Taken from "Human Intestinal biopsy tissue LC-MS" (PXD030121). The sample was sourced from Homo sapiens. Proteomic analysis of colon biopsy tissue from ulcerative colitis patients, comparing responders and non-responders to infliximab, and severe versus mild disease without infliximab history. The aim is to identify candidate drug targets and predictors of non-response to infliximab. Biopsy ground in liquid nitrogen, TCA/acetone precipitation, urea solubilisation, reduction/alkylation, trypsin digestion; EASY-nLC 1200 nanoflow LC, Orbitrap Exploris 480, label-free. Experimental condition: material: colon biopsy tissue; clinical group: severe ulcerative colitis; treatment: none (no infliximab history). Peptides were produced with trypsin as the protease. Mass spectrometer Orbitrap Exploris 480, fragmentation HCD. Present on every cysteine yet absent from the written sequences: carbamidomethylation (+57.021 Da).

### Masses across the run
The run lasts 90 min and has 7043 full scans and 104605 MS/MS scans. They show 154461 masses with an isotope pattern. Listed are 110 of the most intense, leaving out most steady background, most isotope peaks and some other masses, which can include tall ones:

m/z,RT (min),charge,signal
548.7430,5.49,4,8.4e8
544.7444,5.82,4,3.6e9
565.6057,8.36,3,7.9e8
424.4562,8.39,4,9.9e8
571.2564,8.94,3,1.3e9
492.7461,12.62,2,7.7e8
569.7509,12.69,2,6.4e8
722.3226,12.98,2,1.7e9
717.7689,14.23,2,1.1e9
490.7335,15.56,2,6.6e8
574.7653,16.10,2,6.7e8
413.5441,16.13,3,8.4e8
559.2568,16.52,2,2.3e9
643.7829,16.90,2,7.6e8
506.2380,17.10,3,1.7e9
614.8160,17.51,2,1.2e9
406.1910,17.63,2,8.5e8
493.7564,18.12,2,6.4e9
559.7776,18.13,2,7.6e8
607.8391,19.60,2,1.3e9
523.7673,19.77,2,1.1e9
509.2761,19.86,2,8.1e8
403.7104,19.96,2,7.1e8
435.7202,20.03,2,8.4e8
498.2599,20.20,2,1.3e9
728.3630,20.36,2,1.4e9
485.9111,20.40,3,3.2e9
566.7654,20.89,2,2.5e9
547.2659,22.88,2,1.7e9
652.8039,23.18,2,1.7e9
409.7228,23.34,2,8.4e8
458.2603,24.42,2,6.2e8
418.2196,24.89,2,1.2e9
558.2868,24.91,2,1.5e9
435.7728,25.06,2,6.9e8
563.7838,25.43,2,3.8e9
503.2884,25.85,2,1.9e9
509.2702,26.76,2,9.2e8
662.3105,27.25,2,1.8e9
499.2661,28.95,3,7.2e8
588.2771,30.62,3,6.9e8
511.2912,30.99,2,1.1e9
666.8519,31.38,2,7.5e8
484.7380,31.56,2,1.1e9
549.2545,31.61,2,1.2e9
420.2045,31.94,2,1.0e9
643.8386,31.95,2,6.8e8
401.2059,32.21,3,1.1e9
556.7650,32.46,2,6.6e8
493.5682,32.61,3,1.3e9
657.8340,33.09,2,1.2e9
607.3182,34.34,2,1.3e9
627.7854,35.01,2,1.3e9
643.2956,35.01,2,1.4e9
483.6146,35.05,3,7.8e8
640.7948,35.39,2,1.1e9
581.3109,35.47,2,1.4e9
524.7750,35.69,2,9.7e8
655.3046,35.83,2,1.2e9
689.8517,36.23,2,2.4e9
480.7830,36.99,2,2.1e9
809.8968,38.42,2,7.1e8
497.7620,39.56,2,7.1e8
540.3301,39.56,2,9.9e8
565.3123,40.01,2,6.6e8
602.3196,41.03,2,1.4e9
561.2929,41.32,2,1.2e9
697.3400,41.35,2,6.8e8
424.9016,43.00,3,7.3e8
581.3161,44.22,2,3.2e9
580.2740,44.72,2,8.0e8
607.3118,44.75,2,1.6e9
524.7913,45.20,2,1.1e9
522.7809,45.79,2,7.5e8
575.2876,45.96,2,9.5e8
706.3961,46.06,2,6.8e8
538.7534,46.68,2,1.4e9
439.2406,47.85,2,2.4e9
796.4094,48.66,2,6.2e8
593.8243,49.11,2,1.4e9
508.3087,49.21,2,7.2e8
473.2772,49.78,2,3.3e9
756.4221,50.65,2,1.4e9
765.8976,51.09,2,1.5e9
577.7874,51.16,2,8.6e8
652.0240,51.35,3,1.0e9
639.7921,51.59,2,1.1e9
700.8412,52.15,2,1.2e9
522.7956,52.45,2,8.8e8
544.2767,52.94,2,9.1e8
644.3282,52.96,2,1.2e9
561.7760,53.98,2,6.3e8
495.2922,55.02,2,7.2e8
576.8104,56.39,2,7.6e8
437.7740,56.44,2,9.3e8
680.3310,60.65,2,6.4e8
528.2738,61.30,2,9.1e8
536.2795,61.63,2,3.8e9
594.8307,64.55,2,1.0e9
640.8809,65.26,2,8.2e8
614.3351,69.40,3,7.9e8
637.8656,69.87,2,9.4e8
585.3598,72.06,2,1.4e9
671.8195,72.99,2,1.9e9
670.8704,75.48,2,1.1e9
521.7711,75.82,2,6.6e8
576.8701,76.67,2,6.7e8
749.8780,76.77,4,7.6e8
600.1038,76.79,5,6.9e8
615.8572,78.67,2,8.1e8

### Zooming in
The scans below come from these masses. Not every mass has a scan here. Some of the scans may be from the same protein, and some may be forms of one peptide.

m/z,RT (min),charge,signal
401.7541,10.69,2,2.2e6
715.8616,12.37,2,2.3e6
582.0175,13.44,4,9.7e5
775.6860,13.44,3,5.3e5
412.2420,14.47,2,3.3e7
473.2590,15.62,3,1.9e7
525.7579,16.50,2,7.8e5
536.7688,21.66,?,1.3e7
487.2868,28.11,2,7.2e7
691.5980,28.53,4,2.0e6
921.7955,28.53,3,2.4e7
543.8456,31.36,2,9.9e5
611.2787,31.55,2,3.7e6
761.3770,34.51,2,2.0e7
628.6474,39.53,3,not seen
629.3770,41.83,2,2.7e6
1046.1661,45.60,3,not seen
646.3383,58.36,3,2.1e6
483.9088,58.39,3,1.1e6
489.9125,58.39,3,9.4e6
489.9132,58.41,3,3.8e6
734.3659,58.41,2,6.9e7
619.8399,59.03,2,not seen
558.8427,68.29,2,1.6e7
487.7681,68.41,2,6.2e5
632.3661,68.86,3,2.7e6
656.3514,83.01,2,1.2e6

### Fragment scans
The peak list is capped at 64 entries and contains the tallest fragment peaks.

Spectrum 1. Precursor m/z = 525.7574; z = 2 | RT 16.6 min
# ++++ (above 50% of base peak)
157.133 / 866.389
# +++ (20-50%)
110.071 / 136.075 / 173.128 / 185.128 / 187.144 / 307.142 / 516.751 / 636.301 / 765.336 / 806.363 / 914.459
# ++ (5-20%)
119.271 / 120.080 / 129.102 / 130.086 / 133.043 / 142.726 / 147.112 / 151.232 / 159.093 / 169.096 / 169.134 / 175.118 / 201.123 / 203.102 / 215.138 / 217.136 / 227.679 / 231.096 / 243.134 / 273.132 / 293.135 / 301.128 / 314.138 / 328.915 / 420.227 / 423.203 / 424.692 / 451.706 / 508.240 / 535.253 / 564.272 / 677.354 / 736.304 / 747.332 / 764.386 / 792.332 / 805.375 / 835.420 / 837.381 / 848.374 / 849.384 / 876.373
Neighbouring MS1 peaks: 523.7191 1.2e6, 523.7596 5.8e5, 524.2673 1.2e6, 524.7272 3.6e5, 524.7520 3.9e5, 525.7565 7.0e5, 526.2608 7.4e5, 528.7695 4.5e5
Possible identities:
1. ALTETDICK | almost certain
From: Collagen alpha-3(VI) chain (COL6A3, P12111)
Fragment assignments:
  129.102 y1-H2O
  130.086 y1-NH3
  133.043 C(cam) immonium
  147.112 y1
  157.133 a2
  185.128 b2
  187.144 int. LT-CO
  203.102 int. TE-CO
  215.138 int. LT
  231.096 int. TE
  307.142 y2
  420.227 y3
  424.692 y7-H2O²⁺
  516.751 parent-H2O²⁺
  535.253 y4
  636.301 y5
  747.332 y6-H2O
  765.336 y6
  848.374 y7-H2O
  866.389 y7

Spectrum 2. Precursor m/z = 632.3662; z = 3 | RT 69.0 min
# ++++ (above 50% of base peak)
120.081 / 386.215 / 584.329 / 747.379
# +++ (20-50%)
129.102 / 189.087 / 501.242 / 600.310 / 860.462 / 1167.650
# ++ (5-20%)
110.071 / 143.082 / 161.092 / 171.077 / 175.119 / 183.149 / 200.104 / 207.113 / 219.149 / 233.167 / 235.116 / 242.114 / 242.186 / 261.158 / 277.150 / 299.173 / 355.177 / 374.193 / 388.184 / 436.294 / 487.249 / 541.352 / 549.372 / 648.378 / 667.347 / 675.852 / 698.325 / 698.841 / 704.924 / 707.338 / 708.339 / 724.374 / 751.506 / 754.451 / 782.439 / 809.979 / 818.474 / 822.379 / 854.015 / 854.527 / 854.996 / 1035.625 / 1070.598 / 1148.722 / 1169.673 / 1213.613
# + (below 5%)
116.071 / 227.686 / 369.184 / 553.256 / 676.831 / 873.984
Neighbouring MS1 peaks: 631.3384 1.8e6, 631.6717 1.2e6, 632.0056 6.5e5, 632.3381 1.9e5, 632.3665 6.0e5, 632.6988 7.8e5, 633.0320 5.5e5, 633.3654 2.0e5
Possible identities:
1. TSAQVIKPPLIFVDPNR | highly likely
From: Treacle protein (TCOF1, Q13428)
Fragment assignments:
  120.081 F immonium
  161.092 a2
  171.077 b2-H2O
  175.119 y1
  189.087 b2
  200.104 int. AQ
  233.167 int. IF-CO
  242.114 b3-H2O
  242.186 int. IK
  261.158 int. IF
  299.173 int. AQV
  369.184 y3-NH3
  374.193 y6²⁺
  386.215 y3
  388.184 b4
  436.294 int. IKPP
  487.249 b5
  501.242 y4
  584.329 y10²⁺
  600.310 y5
  704.924 y12²⁺
  747.379 y6
  754.451 y13²⁺
  818.474 y14²⁺
  860.462 y7
  1035.625 b10
  1070.598 y9
  1167.650 y10

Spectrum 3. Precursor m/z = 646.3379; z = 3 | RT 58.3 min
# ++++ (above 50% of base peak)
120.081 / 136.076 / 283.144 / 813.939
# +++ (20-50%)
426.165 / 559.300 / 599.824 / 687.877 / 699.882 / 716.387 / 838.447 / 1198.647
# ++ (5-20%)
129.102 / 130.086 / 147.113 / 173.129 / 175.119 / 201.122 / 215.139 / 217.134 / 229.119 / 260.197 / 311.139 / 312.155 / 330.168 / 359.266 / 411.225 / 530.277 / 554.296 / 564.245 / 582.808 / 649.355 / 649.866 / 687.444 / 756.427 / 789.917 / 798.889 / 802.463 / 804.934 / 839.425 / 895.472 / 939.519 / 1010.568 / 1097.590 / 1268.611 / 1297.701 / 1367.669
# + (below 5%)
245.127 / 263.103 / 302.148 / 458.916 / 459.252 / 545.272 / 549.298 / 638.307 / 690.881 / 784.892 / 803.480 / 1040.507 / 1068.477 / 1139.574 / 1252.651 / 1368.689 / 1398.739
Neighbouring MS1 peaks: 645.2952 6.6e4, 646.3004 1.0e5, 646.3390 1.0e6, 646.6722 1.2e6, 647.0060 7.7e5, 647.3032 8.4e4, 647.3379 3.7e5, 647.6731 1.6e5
Possible identities:
1. FYDLTVTSAHDQSLVLK | almost certain
From: Collagen alpha-3(VI) chain (COL6A3, P12111)
Fragment assignments:
  120.081 F immonium
  129.102 y1-H2O
  130.086 y1-NH3
  136.076 Y immonium
  147.113 y1
  173.129 int. TV-CO
  201.122 int. TV
  215.139 int. LT
  229.119 int. DL
  260.197 y2
  283.144 a2
  311.139 b2
  312.155 int. DLT-H2O
  330.168 int. DLT
  359.266 y3
  426.165 b3
  549.298 y10²⁺
  599.824 y11²⁺
  649.355 y12²⁺
  687.444 y6
  690.881 y13-H2O²⁺
  699.882 y13²⁺
  756.427 y14²⁺
  802.463 y7
  804.934 y15-H2O²⁺
  813.939 y15²⁺
  839.425 b15²⁺
  895.472 y16²⁺
  939.519 y8
  1010.568 y9
  1097.590 y10
  1198.647 y11
  1297.701 y12
  1398.739 y13

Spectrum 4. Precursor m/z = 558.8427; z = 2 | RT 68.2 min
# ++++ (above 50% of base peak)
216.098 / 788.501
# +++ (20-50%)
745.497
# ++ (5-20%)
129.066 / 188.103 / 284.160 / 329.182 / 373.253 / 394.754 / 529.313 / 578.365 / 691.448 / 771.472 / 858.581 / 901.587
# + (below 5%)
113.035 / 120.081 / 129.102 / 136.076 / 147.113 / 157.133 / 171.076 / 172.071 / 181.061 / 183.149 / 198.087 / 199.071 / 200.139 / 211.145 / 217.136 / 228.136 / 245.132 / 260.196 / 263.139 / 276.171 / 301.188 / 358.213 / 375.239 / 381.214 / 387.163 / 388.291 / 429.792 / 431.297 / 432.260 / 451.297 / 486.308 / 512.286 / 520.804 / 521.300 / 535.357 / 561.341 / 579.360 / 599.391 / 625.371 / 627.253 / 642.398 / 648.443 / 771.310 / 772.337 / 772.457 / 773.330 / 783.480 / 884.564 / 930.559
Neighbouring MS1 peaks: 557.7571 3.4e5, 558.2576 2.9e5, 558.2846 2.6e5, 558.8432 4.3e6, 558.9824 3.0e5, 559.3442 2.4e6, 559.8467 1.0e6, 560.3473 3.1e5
Possible identities:
1. TNLPIFK[+43.0058]LK | highly likely
From: Sorting nexin-3 (SNX3, O60493) (or a close relative)
Fragment assignments:
  120.081 F immonium
  129.102 y1-H2O
  147.113 y1
  183.149 int. LP-CO
  188.103 a2
  198.087 b2-H2O
  199.071 b2-NH3
  200.139 int. NL-CO
  211.145 int. LP
  216.098 b2
  228.136 int. NL
  260.196 y2
  301.188 a3
  329.182 b3
  358.213 int. PIF
  394.754 y6²⁺
  431.297 y3
  432.260 int. IFK[+43.0058]
  451.297 y7²⁺
  529.313 int. PIFK[+43.0058]
  561.341 y4-NH3
  578.365 y4
  642.398 int. PIFK[+43.0058]L
  691.448 y5
  771.472 y6-NH3
  788.501 y6
  884.564 y7-NH3
  901.587 y7

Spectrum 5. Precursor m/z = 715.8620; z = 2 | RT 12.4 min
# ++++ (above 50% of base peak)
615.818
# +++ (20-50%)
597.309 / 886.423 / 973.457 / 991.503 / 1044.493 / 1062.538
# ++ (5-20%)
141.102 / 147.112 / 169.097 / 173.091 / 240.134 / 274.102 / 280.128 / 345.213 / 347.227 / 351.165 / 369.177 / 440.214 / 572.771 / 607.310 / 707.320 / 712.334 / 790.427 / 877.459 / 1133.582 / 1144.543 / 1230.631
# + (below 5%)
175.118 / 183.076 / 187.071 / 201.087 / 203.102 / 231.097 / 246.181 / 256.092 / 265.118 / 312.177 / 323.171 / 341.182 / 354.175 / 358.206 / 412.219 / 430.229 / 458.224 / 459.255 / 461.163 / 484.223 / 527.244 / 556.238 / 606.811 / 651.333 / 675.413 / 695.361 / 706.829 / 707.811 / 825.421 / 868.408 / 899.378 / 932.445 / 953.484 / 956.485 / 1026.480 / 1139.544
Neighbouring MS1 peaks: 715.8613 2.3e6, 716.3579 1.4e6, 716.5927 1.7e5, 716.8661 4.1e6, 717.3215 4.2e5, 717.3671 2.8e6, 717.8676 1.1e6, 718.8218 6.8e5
Possible identities:
1. EAPAANSDQTVTVK | almost certain
From: Brain acid soluble protein 1 (BASP1, P80723)
Fragment assignments:
  141.102 int. AP-CO
  147.112 y1
  169.097 int. AP
  173.091 a2
  183.076 b2-H2O
  201.087 b2
  240.134 int. APA
  246.181 y2
  280.128 b3-H2O
  341.182 a4
  347.227 y3
  351.165 b4-H2O
  354.175 int. PAAN
  369.177 b4
  412.219 a5
  430.229 y8-H2O²⁺
  440.214 b5
  556.238 int. PAANSD
  606.811 y12-H2O²⁺
  607.310 y12-NH3²⁺
  615.818 y12²⁺
  651.333 y13²⁺
  790.427 y7
  877.459 y8
  991.503 y9
  1062.538 y10
  1133.582 y11
  1230.631 y12

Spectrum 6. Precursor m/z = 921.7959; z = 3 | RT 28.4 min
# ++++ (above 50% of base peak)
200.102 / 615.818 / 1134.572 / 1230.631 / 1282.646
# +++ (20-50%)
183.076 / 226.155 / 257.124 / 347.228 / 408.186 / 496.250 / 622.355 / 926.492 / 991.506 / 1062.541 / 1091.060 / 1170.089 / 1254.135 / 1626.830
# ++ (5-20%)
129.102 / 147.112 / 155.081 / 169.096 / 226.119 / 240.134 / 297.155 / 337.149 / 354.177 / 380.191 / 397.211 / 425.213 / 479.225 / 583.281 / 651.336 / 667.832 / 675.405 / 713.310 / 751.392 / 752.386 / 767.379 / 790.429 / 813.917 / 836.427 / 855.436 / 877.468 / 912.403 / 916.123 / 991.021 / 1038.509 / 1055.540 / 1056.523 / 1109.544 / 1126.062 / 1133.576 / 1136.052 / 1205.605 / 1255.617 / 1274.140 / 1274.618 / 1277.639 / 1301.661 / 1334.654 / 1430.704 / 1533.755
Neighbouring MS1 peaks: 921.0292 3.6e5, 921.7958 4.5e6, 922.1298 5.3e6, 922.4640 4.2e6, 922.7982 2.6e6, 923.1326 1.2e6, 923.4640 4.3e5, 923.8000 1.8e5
Compared with scan 5, this peptide measures about 1332.66 Da heavier. The peaks in common include scan 5's y7, y8, y9, y10, y11, y12, y12²⁺ and y13²⁺. Shifted by that mass: that scan's b2 to 1533.755 (b16 here).
Possible identities:
1. AQGPAASAEEPKPVEAPAANSDQTVTVK | almost certain
From: Brain acid soluble protein 1 (BASP1, P80723)
Fragment assignments:
  129.102 y1-H2O
  147.112 y1
  155.081 int. GP
  169.096 int. PA
  183.076 b2-NH3
  200.102 b2
  226.119 int. GPA
  226.155 int. PK
  240.134 int. PAA
  257.124 b3
  297.155 int. GPAA
  337.149 b4-NH3
  347.228 y3
  354.177 b4
  408.186 b5-NH3
  425.213 b5
  479.225 b6-NH3
  496.250 b6
  583.281 b7
  615.818 y12²⁺
  622.355 int. PKPVEA
  651.336 y13²⁺
  675.405 y6
  767.379 b16²⁺
  790.429 y7
  813.917 y16²⁺
  836.427 y25³⁺
  855.436 y26³⁺
  877.468 y8
  912.403 b10
  916.123 parent-NH3³⁺
  926.492 y18²⁺
  991.021 y19²⁺
  991.506 y9
  1055.540 y20²⁺
  1062.541 y10
  1091.060 y21²⁺
  1126.062 y22-NH3²⁺
  1133.576 y11
  1134.572 y22²⁺
  1170.089 y23²⁺
  1205.605 y24²⁺
  1230.631 y12
  1254.135 y25²⁺
  1274.140 y26-NH3²⁺
  1282.646 y26²⁺
  1301.661 y13
  1430.704 y14
  1533.755 b16
  1626.830 y16

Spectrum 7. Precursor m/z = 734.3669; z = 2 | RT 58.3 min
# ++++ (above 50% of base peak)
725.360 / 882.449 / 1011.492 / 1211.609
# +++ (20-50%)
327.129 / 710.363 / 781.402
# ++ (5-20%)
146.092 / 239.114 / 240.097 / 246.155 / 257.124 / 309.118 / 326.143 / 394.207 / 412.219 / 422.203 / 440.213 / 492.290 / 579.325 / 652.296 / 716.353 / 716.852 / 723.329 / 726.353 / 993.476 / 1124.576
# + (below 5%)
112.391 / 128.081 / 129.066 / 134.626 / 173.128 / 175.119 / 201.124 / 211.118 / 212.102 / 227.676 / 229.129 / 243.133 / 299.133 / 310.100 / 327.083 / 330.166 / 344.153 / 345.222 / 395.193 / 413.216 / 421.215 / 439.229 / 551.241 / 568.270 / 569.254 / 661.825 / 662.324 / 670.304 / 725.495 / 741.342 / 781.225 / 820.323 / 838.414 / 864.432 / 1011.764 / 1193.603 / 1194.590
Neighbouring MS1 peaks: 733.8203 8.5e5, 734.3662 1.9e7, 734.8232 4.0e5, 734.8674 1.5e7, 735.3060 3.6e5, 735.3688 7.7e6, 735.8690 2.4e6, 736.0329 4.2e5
Possible identities:
1. QQSLETAMSFVAR | almost certain
From: Collagen alpha-3(VI) chain (COL6A3, P12111)
Fragment assignments:
  173.128 int. SL-CO
  175.119 y1
  201.124 int. SL
  229.129 a2
  239.114 b2-H2O
  240.097 b2-NH3
  243.133 int. LE
  246.155 y2
  257.124 b2
  326.143 b3-H2O
  327.129 b3-NH3
  330.166 int. SLE
  344.153 b3
  345.222 y3
  439.229 b4-H2O
  440.213 b4-NH3
  492.290 y4
  568.270 b5-H2O
  569.254 b5-NH3
  579.325 y5
  661.825 y12-NH3²⁺
  670.304 b6-NH3
  710.363 y6
  725.360 parent-H2O²⁺
  741.342 b7-NH3
  781.402 y7
  864.432 y8-H2O
  882.449 y8
  993.476 y9-H2O
  1011.492 y9
  1124.576 y10
  1193.603 y11-H2O
  1194.590 y11-NH3
  1211.609 y11

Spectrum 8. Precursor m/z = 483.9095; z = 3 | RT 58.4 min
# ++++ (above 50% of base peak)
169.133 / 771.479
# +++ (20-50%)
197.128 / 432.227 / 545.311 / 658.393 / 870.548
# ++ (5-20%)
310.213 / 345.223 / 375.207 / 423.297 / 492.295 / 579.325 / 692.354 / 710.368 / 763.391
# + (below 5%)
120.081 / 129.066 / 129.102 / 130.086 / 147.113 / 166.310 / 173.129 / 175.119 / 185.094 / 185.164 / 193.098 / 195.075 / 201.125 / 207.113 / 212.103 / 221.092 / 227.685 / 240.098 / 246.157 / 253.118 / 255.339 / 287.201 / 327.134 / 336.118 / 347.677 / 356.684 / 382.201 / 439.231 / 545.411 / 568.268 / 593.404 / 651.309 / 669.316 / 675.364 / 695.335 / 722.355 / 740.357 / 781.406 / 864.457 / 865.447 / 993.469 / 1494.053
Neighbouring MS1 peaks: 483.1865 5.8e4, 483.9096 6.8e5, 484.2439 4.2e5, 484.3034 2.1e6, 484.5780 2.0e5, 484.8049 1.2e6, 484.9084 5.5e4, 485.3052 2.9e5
Relative to scan 7, the neutral mass is about 18.01 Da lighter. Shared peaks include that scan's y1, y2, y3, y4, y5, y6 and y7. Shifted by that mass: that scan's y9 to 993.469.
Possible identities:
1. QQSLET[-18.0106]AMSFVAR | about even
2. QQSLE[-18.0106]TAMSFVAR | less likely
From: Collagen alpha-3(VI) chain (COL6A3, P12111)
Fragment assignments for the leading candidate:
  120.081 F immonium
  175.119 y1
  240.098 b2-NH3
  246.157 y2
  327.134 b3-NH3
  345.223 y3
  382.201 y7-H2O²⁺
  439.231 b4-H2O
  492.295 y4
  568.268 b5-H2O
  579.325 y5
  651.309 b6-H2O
  669.316 b6
  692.354 y6-H2O
  710.368 y6
  722.355 b7-H2O
  740.357 b7
  763.391 y7-H2O
  781.406 y7
  993.469 y9

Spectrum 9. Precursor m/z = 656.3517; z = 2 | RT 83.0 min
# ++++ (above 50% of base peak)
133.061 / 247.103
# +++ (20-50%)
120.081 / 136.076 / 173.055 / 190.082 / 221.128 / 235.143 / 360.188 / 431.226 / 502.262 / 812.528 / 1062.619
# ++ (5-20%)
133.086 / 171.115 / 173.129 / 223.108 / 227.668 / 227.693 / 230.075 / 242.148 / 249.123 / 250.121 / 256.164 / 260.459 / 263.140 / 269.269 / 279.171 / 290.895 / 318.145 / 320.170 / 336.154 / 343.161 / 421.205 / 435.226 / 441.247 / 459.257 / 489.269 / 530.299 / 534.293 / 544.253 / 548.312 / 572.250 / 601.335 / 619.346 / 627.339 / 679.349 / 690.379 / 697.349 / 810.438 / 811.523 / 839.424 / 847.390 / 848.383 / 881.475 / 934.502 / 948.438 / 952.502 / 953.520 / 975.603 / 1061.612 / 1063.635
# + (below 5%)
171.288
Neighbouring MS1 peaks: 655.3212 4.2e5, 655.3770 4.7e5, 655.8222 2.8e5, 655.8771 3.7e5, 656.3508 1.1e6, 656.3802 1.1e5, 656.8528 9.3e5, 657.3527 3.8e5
Possible identities:
1. YVASYLLAALGGN | almost certain
From: Large ribosomal subunit protein P2 (RPLP2, P05387)
Fragment assignments:
  133.061 y1
  136.076 Y immonium
  173.055 y2-NH3
  190.082 y2
  230.075 y3-NH3
  235.143 a2
  242.148 int. ALG
  247.103 y3
  256.164 int. LAA
  263.140 b2
  343.161 y4-NH3
  360.188 y4
  421.205 b4
  431.226 y5
  435.226 int. ASYL
  502.262 y6
  679.349 b6-H2O
  697.349 b6
  810.438 b7
  881.475 b8
  934.502 b9-H2O
  952.502 b9

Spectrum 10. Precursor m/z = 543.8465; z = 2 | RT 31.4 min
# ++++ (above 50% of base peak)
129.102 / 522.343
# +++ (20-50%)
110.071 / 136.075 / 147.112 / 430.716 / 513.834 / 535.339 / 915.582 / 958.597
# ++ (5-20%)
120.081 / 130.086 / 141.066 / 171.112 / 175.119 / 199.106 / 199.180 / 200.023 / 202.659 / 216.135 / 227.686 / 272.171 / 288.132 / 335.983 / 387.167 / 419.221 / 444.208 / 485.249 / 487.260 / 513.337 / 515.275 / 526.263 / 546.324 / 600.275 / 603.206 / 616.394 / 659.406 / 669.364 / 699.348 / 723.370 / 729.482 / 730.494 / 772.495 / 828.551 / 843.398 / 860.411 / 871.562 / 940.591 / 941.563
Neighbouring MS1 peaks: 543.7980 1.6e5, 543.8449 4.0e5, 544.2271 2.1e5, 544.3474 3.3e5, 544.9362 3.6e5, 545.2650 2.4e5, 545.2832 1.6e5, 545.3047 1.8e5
Possible identities:
1. KSVLLDK[+43.0058]IK | highly likely
From: Collagen alpha-3(VI) chain (COL6A3, P12111)
Fragment assignments:
  129.102 y1-H2O
  130.086 y1-NH3
  147.112 y1
  199.106 b2-NH3
  216.135 b2
  535.339 parent-NH3²⁺
  546.324 y4
  659.406 y5
  772.495 y6
  871.562 y7
  940.591 b8
  941.563 y8-NH3
  958.597 y8

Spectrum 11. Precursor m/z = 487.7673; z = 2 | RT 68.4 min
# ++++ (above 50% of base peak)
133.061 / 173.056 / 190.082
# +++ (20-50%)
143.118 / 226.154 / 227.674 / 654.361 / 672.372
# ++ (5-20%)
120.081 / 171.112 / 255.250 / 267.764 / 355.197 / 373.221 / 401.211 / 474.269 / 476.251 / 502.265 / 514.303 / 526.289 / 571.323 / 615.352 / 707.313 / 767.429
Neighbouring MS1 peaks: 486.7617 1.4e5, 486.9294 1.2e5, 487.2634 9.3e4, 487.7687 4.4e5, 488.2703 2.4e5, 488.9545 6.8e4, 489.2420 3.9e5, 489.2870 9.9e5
Possible identities:
1. TPVGFIGLGN | almost certain
From: 3-hydroxyisobutyrate dehydrogenase, mitochondrial (HIBADH, P31937)
Fragment assignments:
  120.081 F immonium
  133.061 y1
  171.112 a2
  173.056 y2-NH3
  190.082 y2
  355.197 b4
  474.269 a5
  502.265 b5
  514.303 int. PVGFI
  571.323 int. PVGFIG
  615.352 b6
  654.361 b7-H2O
  672.372 b7

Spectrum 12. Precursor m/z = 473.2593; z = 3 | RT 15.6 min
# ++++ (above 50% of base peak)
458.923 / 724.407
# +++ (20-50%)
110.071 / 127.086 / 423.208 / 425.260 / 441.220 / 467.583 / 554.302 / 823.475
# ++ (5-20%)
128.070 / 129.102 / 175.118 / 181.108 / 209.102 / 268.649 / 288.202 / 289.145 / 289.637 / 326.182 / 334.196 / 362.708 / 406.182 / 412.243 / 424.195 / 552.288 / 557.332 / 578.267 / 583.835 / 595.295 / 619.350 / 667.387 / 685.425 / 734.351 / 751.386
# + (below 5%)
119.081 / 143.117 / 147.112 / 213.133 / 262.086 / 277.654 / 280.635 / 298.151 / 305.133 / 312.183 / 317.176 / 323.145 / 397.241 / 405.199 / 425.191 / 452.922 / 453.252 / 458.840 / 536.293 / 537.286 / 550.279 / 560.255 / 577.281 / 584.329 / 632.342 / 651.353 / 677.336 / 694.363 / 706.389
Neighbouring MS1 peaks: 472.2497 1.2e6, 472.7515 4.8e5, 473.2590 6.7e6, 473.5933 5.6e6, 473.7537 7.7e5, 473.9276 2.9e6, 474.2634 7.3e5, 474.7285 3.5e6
Possible identities:
1. HANTK[+43.0058]VGLEHLR | highly likely
From: Collagen alpha-3(VI) chain (COL6A3, P12111)
Fragment assignments:
  110.071 H immonium
  175.118 y1
  181.108 a2
  209.102 b2
  213.133 y3²⁺
  268.649 y4-H2O²⁺
  277.654 y4²⁺
  288.202 y2
  289.145 b5-H2O²⁺
  289.637 b5-NH3²⁺
  298.151 b5²⁺
  305.133 b3-H2O
  323.145 b3
  334.196 y5²⁺
  362.708 y6²⁺
  406.182 b4-H2O
  412.243 y7²⁺
  424.195 b4
  425.260 y3
  467.583 parent-NH3³⁺
  536.293 y4-H2O
  554.302 y4
  577.281 b5-H2O
  578.267 b5-NH3
  595.295 b5
  632.342 y11-NH3²⁺
  667.387 y5
  677.336 b6-NH3
  694.363 b6
  706.389 y6-H2O
  724.407 y6
  734.351 b7-NH3
  751.386 b7
  823.475 y7

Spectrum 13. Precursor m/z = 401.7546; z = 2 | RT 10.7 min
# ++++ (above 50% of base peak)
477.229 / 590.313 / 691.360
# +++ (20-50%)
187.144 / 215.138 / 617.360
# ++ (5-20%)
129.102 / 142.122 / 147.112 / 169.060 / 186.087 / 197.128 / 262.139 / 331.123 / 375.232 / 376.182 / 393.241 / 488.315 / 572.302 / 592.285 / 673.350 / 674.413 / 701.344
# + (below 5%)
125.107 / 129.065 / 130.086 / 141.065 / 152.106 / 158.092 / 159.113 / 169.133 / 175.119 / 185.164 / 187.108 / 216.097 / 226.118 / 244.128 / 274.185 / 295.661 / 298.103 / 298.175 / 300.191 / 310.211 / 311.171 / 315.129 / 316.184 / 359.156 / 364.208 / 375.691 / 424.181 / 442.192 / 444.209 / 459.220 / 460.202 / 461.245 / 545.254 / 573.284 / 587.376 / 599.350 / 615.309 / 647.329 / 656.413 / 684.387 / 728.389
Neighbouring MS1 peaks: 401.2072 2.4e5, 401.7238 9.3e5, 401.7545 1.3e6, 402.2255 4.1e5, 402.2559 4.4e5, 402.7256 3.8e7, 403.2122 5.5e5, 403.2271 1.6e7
Relative to scan 10, this peptide measures about 284.18 Da lighter. The peaks in common include scan 10's y1. Moved by the same mass: scan 10's y4 to 262.139 (y2 here), y6 to 488.315 (y4 here), y7 to 587.376 (y5 here), y8 to 674.413 (y6 here).
Possible identities:
1. KSVLLDK | highly likely
From: Collagen alpha-3(VI) chain (COL6A3, P12111)
Fragment assignments:
  129.102 y1-H2O
  130.086 y1-NH3
  147.112 y1
  244.128 y2-H2O
  262.139 y2
  298.175 b3-NH3
  393.241 parent-NH3²⁺
  488.315 y4
  587.376 y5
  674.413 y6

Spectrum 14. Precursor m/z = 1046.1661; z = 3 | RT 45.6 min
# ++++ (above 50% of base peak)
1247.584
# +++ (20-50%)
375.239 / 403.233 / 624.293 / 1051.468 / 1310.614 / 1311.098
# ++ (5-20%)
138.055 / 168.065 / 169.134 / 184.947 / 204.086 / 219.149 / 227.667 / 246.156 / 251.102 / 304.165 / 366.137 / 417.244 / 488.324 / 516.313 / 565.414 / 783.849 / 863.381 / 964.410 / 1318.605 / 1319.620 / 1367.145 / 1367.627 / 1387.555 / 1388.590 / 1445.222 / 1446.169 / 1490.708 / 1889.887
Possible identities:
1. FVGVIPQYHSSVN[+0.9840]SAGSSAPVSTANSTEDAR | more likely than not
2. FVGVIPQYHSSVNSAGSSAPVSTANSTEDAR at M+1 | less likely
3. FVGVIPQ[+0.9840]YHSSVNSAGSSAPVSTANSTEDAR | less likely
From: Raftlin (RFTN1, Q14699)
Fragment assignments for the leading candidate:
  219.149 a2
  246.156 y2
  304.165 b3
  375.239 a4
  403.233 b4
  488.324 a5
  516.313 b5
  624.293 y12²⁺
  863.381 y8
  1051.468 y10
  1247.584 y12
  1311.098 y26²⁺
  1318.605 y13
  1367.627 y27²⁺
  1446.169 b29²⁺
  1889.887 b19

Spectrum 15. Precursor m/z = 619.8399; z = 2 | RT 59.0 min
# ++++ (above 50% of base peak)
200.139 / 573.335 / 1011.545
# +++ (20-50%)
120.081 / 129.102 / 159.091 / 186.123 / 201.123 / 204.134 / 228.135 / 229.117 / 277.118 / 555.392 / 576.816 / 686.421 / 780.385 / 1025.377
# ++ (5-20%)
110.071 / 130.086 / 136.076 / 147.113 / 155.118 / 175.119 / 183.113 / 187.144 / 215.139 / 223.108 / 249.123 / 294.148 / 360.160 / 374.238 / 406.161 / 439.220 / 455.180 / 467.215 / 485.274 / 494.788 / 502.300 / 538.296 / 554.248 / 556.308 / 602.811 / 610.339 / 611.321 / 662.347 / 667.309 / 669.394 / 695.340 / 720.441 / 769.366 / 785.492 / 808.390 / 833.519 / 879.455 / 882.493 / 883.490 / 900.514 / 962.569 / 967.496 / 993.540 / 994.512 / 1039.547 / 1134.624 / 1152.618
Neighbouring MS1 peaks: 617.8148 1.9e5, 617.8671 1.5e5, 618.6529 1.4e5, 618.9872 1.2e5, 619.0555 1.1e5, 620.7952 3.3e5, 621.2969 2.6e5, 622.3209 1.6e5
Possible identities:
1. NIE[-18.0106]DVIAQGIGK | more likely than not
2. NIED[-18.0106]VIAQGIGK | less likely
From: Large ribosomal subunit protein P2 (RPLP2, P05387)
Fragment assignments for the leading candidate:
  129.102 y1-H2O
  130.086 y1-NH3
  147.113 y1
  186.123 y2-H2O
  200.139 a2
  204.134 y2
  228.135 b2
  374.238 y4
  439.220 int. IE[-18.0106]DV
  485.274 y5-NH3
  502.300 y5
  556.308 y6-NH3
  573.335 y6
  611.321 parent-NH3²⁺
  669.394 y7-NH3
  686.421 y7
  785.492 y8
  882.493 y9-H2O
  883.490 y9-NH3
  900.514 y9
  993.540 y10-H2O
  994.512 y10-NH3
  1011.545 y10

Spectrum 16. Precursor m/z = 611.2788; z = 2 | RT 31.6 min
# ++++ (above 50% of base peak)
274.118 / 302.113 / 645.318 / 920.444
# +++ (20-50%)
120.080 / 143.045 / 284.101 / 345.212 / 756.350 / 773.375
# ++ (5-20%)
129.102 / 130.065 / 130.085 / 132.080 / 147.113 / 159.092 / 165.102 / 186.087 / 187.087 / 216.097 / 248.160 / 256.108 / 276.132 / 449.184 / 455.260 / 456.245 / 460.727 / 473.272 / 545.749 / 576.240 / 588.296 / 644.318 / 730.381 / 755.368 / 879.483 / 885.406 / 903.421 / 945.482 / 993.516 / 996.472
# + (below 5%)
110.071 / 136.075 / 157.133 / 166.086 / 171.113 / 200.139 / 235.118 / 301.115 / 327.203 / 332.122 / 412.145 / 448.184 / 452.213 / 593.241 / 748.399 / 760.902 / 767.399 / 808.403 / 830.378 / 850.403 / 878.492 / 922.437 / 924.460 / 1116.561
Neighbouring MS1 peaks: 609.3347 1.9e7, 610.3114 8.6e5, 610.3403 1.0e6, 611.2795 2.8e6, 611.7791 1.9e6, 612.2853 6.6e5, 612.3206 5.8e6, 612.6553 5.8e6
Possible identities:
1. DWFQGDQPTK | almost certain
From: Collagen alpha-3(VI) chain (COL6A3, P12111)
Fragment assignments:
  120.080 F immonium
  129.102 y1-H2O
  130.085 y1-NH3
  147.113 y1
  159.092 W immonium
  186.087 int. QG
  248.160 y2
  274.118 a2
  276.132 int. FQ
  284.101 b2-H2O
  301.115 int. QGD
  302.113 b2
  327.203 y3-H2O
  345.212 y3
  448.184 int. FQGD
  449.184 b3
  452.213 y8-NH3²⁺
  455.260 y4-H2O
  456.245 y4-NH3
  460.727 y8²⁺
  473.272 y4
  588.296 y5
  645.318 y6
  755.368 y7-H2O
  756.350 y7-NH3
  773.375 y7
  903.421 y8-NH3
  920.444 y8

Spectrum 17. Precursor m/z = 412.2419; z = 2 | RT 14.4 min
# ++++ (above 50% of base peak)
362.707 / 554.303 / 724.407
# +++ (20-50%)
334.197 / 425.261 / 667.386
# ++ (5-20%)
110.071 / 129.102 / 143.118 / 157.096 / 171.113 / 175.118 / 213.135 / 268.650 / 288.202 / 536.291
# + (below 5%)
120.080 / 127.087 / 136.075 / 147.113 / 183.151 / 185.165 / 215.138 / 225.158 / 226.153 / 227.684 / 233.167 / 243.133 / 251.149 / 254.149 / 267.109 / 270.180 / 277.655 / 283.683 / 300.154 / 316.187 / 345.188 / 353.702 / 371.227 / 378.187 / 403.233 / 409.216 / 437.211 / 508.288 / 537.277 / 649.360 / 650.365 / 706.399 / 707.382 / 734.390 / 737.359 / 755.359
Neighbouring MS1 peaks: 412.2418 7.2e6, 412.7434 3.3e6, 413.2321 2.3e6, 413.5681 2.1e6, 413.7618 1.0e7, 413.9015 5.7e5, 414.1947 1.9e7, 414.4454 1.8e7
Relative to scan 12, this peptide measures about 594.29 Da lighter. The peaks in common include that scan's y2, y3, y4, y4²⁺, y5, y5²⁺, y6 and y6²⁺. Moved by the same mass: that scan's b7 to 157.096 (b2 here).
Possible identities:
1. VGLEHLR | almost certain
From: Collagen alpha-3(VI) chain (COL6A3, P12111)
Fragment assignments:
  110.071 H immonium
  129.102 a2
  143.118 int. GL-CO
  157.096 b2
  171.113 int. GL
  175.118 y1
  215.138 int. LE-CO
  243.133 int. LE
  251.149 int. HL
  267.109 int. EH
  270.180 b3
  277.655 y4²⁺
  288.202 y2
  300.154 int. GLE
  334.197 y5²⁺
  353.702 y6-H2O²⁺
  362.707 y6²⁺
  403.233 parent-H2O²⁺
  425.261 y3
  437.211 int. GLEH
  536.291 y4-H2O
  537.277 y4-NH3
  554.303 y4
  649.360 b6
  650.365 y5-NH3
  667.386 y5
  706.399 y6-H2O
  707.382 y6-NH3
  724.407 y6

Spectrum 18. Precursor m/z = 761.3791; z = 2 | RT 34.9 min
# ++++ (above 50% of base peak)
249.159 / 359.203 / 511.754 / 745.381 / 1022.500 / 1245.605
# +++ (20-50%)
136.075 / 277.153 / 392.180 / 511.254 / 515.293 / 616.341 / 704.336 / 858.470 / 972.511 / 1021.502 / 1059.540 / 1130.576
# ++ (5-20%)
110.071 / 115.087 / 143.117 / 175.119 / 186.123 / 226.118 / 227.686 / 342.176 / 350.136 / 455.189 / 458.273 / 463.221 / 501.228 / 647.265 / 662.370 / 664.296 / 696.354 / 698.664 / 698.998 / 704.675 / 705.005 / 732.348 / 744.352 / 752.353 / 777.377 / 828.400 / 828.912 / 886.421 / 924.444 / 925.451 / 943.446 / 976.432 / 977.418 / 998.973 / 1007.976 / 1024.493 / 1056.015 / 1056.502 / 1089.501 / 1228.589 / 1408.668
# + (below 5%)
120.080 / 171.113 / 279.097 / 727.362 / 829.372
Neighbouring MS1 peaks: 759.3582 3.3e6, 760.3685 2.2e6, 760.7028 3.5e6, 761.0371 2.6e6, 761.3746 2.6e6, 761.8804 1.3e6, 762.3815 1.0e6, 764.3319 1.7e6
Possible identities:
1. IYDASNLETGVPSR | almost certain
From: Immunoglobulin kappa variable 1-33 (IGKV1-33, P01594)
Fragment assignments:
  136.075 Y immonium
  175.119 y1
  249.159 a2
  277.153 b2
  279.097 int. YD
  342.176 y3-NH3
  350.136 int. YDA
  359.203 y3
  392.180 b3
  458.273 y4
  463.221 b4
  515.293 y5
  616.341 y6
  647.265 b6-NH3
  664.296 b6
  745.381 y7
  777.377 b7
  858.470 y8
  972.511 y9
  1059.540 y10
  1130.576 y11
  1228.589 y12-NH3
  1245.605 y12
  1408.668 y13

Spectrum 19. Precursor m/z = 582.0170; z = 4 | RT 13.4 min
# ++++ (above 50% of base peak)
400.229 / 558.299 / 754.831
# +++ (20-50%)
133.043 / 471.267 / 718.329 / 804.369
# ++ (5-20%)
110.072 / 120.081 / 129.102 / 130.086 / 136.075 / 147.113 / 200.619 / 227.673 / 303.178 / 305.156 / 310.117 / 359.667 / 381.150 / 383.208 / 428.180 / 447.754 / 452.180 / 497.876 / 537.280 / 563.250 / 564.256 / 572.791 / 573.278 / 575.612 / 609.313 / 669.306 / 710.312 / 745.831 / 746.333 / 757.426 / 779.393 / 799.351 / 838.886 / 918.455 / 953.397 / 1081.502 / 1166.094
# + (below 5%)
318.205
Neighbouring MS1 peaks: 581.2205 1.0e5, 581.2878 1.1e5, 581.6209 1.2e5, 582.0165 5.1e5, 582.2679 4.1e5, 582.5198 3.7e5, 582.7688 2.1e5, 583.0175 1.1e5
Possible identities:
1. GDHASLENEKPGTGDVCSAPAGR | almost certain
From: Raftlin (RFTN1, Q14699)
Fragment assignments:
  110.072 H immonium
  133.043 C(cam) immonium
  200.619 y4²⁺
  303.178 y3
  310.117 b3
  359.667 y7²⁺
  381.150 b4
  383.208 y4-NH3
  400.229 y4
  428.180 int. PGTGD
  471.267 y5
  558.299 y6
  563.250 b6-H2O
  710.312 b7
  718.329 y7
  745.831 b15-H2O²⁺
  746.333 b15-NH3²⁺
  754.831 b15²⁺
  804.369 b16²⁺
  953.397 b9
  1081.502 b10

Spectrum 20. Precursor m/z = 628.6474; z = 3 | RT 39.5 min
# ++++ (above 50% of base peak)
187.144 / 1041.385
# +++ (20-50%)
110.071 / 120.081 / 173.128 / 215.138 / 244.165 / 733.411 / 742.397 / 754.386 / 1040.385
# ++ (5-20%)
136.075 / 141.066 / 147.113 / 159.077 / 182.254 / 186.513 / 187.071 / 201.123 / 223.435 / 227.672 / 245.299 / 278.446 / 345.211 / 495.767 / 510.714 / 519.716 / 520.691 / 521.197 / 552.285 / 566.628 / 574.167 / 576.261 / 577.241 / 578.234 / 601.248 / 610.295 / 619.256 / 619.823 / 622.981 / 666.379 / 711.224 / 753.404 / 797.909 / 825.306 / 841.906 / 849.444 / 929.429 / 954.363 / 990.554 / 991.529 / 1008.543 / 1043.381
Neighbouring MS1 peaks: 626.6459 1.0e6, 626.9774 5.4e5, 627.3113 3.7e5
Possible identities: unidentified

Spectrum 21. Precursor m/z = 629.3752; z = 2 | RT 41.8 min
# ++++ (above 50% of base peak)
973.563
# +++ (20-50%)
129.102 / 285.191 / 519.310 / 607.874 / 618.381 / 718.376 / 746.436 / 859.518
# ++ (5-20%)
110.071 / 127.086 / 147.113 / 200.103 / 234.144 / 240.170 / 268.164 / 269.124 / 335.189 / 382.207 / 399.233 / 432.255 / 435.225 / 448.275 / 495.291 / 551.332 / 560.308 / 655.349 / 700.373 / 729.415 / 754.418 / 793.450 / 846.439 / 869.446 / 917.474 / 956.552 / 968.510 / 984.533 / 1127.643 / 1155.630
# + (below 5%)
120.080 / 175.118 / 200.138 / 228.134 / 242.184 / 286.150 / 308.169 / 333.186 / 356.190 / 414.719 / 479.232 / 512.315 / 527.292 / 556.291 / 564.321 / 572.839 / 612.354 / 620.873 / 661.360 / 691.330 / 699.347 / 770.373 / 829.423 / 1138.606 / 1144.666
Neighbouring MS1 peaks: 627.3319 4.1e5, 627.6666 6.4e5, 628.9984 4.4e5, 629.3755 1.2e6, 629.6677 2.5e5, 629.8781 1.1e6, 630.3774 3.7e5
Possible identities:
1. IK[+43.0058]NLQVALTSK | highly likely
From: Collagen alpha-3(VI) chain (COL6A3, P12111)
Fragment assignments:
  129.102 y1-H2O
  147.113 y1
  200.138 int. NL-CO
  228.134 int. NL
  234.144 y2
  268.164 b2-NH3
  285.191 b2
  286.150 int. K[+43.0058]N
  335.189 y3
  356.190 int. NLQ
  382.207 b3-NH3
  399.233 b3
  448.275 y4
  495.291 b4-NH3
  512.315 b4
  519.310 y5
  527.292 int. K[+43.0058]NLQ
  564.321 y10-NH3²⁺
  572.839 y10²⁺
  618.381 y6
  620.873 parent-NH3²⁺
  729.415 y7-NH3
  746.436 y7
  793.450 b7-NH3
  859.518 y8
  956.552 y9-NH3
  973.563 y9
  1127.643 y10-NH3
  1144.666 y10

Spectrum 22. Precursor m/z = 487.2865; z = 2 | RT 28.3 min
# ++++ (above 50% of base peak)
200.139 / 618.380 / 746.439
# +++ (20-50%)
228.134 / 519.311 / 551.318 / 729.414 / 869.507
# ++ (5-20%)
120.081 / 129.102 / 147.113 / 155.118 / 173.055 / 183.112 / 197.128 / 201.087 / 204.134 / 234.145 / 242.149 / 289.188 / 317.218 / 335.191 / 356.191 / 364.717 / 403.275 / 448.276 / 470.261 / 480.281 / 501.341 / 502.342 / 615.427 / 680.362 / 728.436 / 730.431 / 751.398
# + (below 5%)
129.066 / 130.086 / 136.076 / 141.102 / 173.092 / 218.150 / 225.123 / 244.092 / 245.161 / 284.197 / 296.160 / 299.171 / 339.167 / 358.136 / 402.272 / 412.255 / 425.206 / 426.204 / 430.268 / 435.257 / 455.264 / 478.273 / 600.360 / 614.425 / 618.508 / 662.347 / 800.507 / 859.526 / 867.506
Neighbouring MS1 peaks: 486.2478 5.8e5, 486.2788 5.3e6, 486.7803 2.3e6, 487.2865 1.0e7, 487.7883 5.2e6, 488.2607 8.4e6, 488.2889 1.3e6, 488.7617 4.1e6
Against scan 21, the neutral mass is about 284.18 Da lighter. The peaks in common include scan 21's y1, y2, y3, y4, y5, y6, y7 and y8. Shifted by that mass: that scan's b4 to 228.134 (b2 here).
Possible identities:
1. NLQVALTSK | almost certain
From: Collagen alpha-3(VI) chain (COL6A3, P12111)
Fragment assignments:
  129.102 y1-H2O
  130.086 y1-NH3
  147.113 y1
  200.139 a2
  228.134 b2
  234.145 y2
  242.149 int. LQ
  284.197 int. VAL
  299.171 int. QVA
  335.191 y3
  339.167 b3-NH3
  356.191 b3
  364.717 y7-H2O²⁺
  412.255 int. LQVA
  430.268 y8²⁺
  448.276 y4
  455.264 b4
  519.311 y5
  618.380 y6
  728.436 y7-H2O
  729.414 y7-NH3
  746.439 y7
  859.526 y8

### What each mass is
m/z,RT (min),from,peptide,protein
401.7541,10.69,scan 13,KSVLLDK,COL6A3
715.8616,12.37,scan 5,EAPAANSDQTVTVK,BASP1
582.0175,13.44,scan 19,GDHASLENEKPGTGDVCSAPAGR,RFTN1
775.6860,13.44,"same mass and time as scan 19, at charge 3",GDHASLENEKPGTGDVCSAPAGR,RFTN1
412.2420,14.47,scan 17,VGLEHLR,COL6A3
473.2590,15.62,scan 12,HANTK[+43.0058]VGLEHLR,COL6A3
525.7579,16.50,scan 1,ALTETDICK,COL6A3
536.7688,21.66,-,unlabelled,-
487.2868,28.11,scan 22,NLQVALTSK,COL6A3
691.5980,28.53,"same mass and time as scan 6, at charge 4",AQGPAASAEEPKPVEAPAANSDQTVTVK,BASP1
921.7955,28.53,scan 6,AQGPAASAEEPKPVEAPAANSDQTVTVK,BASP1
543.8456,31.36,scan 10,KSVLLDK[+43.0058]IK,COL6A3
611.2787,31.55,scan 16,DWFQGDQPTK,COL6A3
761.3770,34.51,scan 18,IYDASNLETGVPSR,IGKV1-33
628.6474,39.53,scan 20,unlabelled,-
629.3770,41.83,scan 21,IK[+43.0058]NLQVALTSK,COL6A3
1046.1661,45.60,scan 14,FVGVIPQYHSSVN[+0.9840]SAGSSAPVSTANSTEDAR (modification uncertain),RFTN1
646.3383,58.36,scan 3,FYDLTVTSAHDQSLVLK,COL6A3
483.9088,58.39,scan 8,QQSLET[-18.0106]AMSFVAR (site uncertain),COL6A3
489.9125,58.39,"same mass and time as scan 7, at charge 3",QQSLETAMSFVAR,COL6A3
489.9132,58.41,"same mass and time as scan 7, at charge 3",QQSLETAMSFVAR,COL6A3
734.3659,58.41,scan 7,QQSLETAMSFVAR,COL6A3
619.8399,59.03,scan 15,NIE[-18.0106]DVIAQGIGK (site uncertain),RPLP2
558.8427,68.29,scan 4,TNLPIFK[+43.0058]LK,SNX3 (or a close relative)
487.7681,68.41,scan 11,TPVGFIGLGN,HIBADH
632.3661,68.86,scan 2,TSAQVIKPPLIFVDPNR,TCOF1
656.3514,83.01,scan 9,YVASYLLAALGGN,RPLP2

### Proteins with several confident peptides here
- Scans 1, 3, 7, 8, 10, 12, 13, 16, 17, 21 and 22: 10 peptides of Collagen alpha-3(VI) chain (COL6A3, P12111). These scans cover residues 1716-1727, 2466-2496, 2837-2846, 3019-3035 and 3105-3113 of its 3177 residues.
- Scans 5 and 6: 2 peptides of Brain acid soluble protein 1 (BASP1, P80723). These scans cover residues 199-226 of its 227 residues.
- Scans 9 and 15: 2 peptides of Large ribosomal subunit protein P2 (RPLP2, P05387). These scans cover residues 3-15 and 50-61 of its 115 residues.
- Scans 14 and 19: 2 peptides of Raftlin (RFTN1, Q14699). These scans cover residues 158-188 and 195-217 of its 578 residues.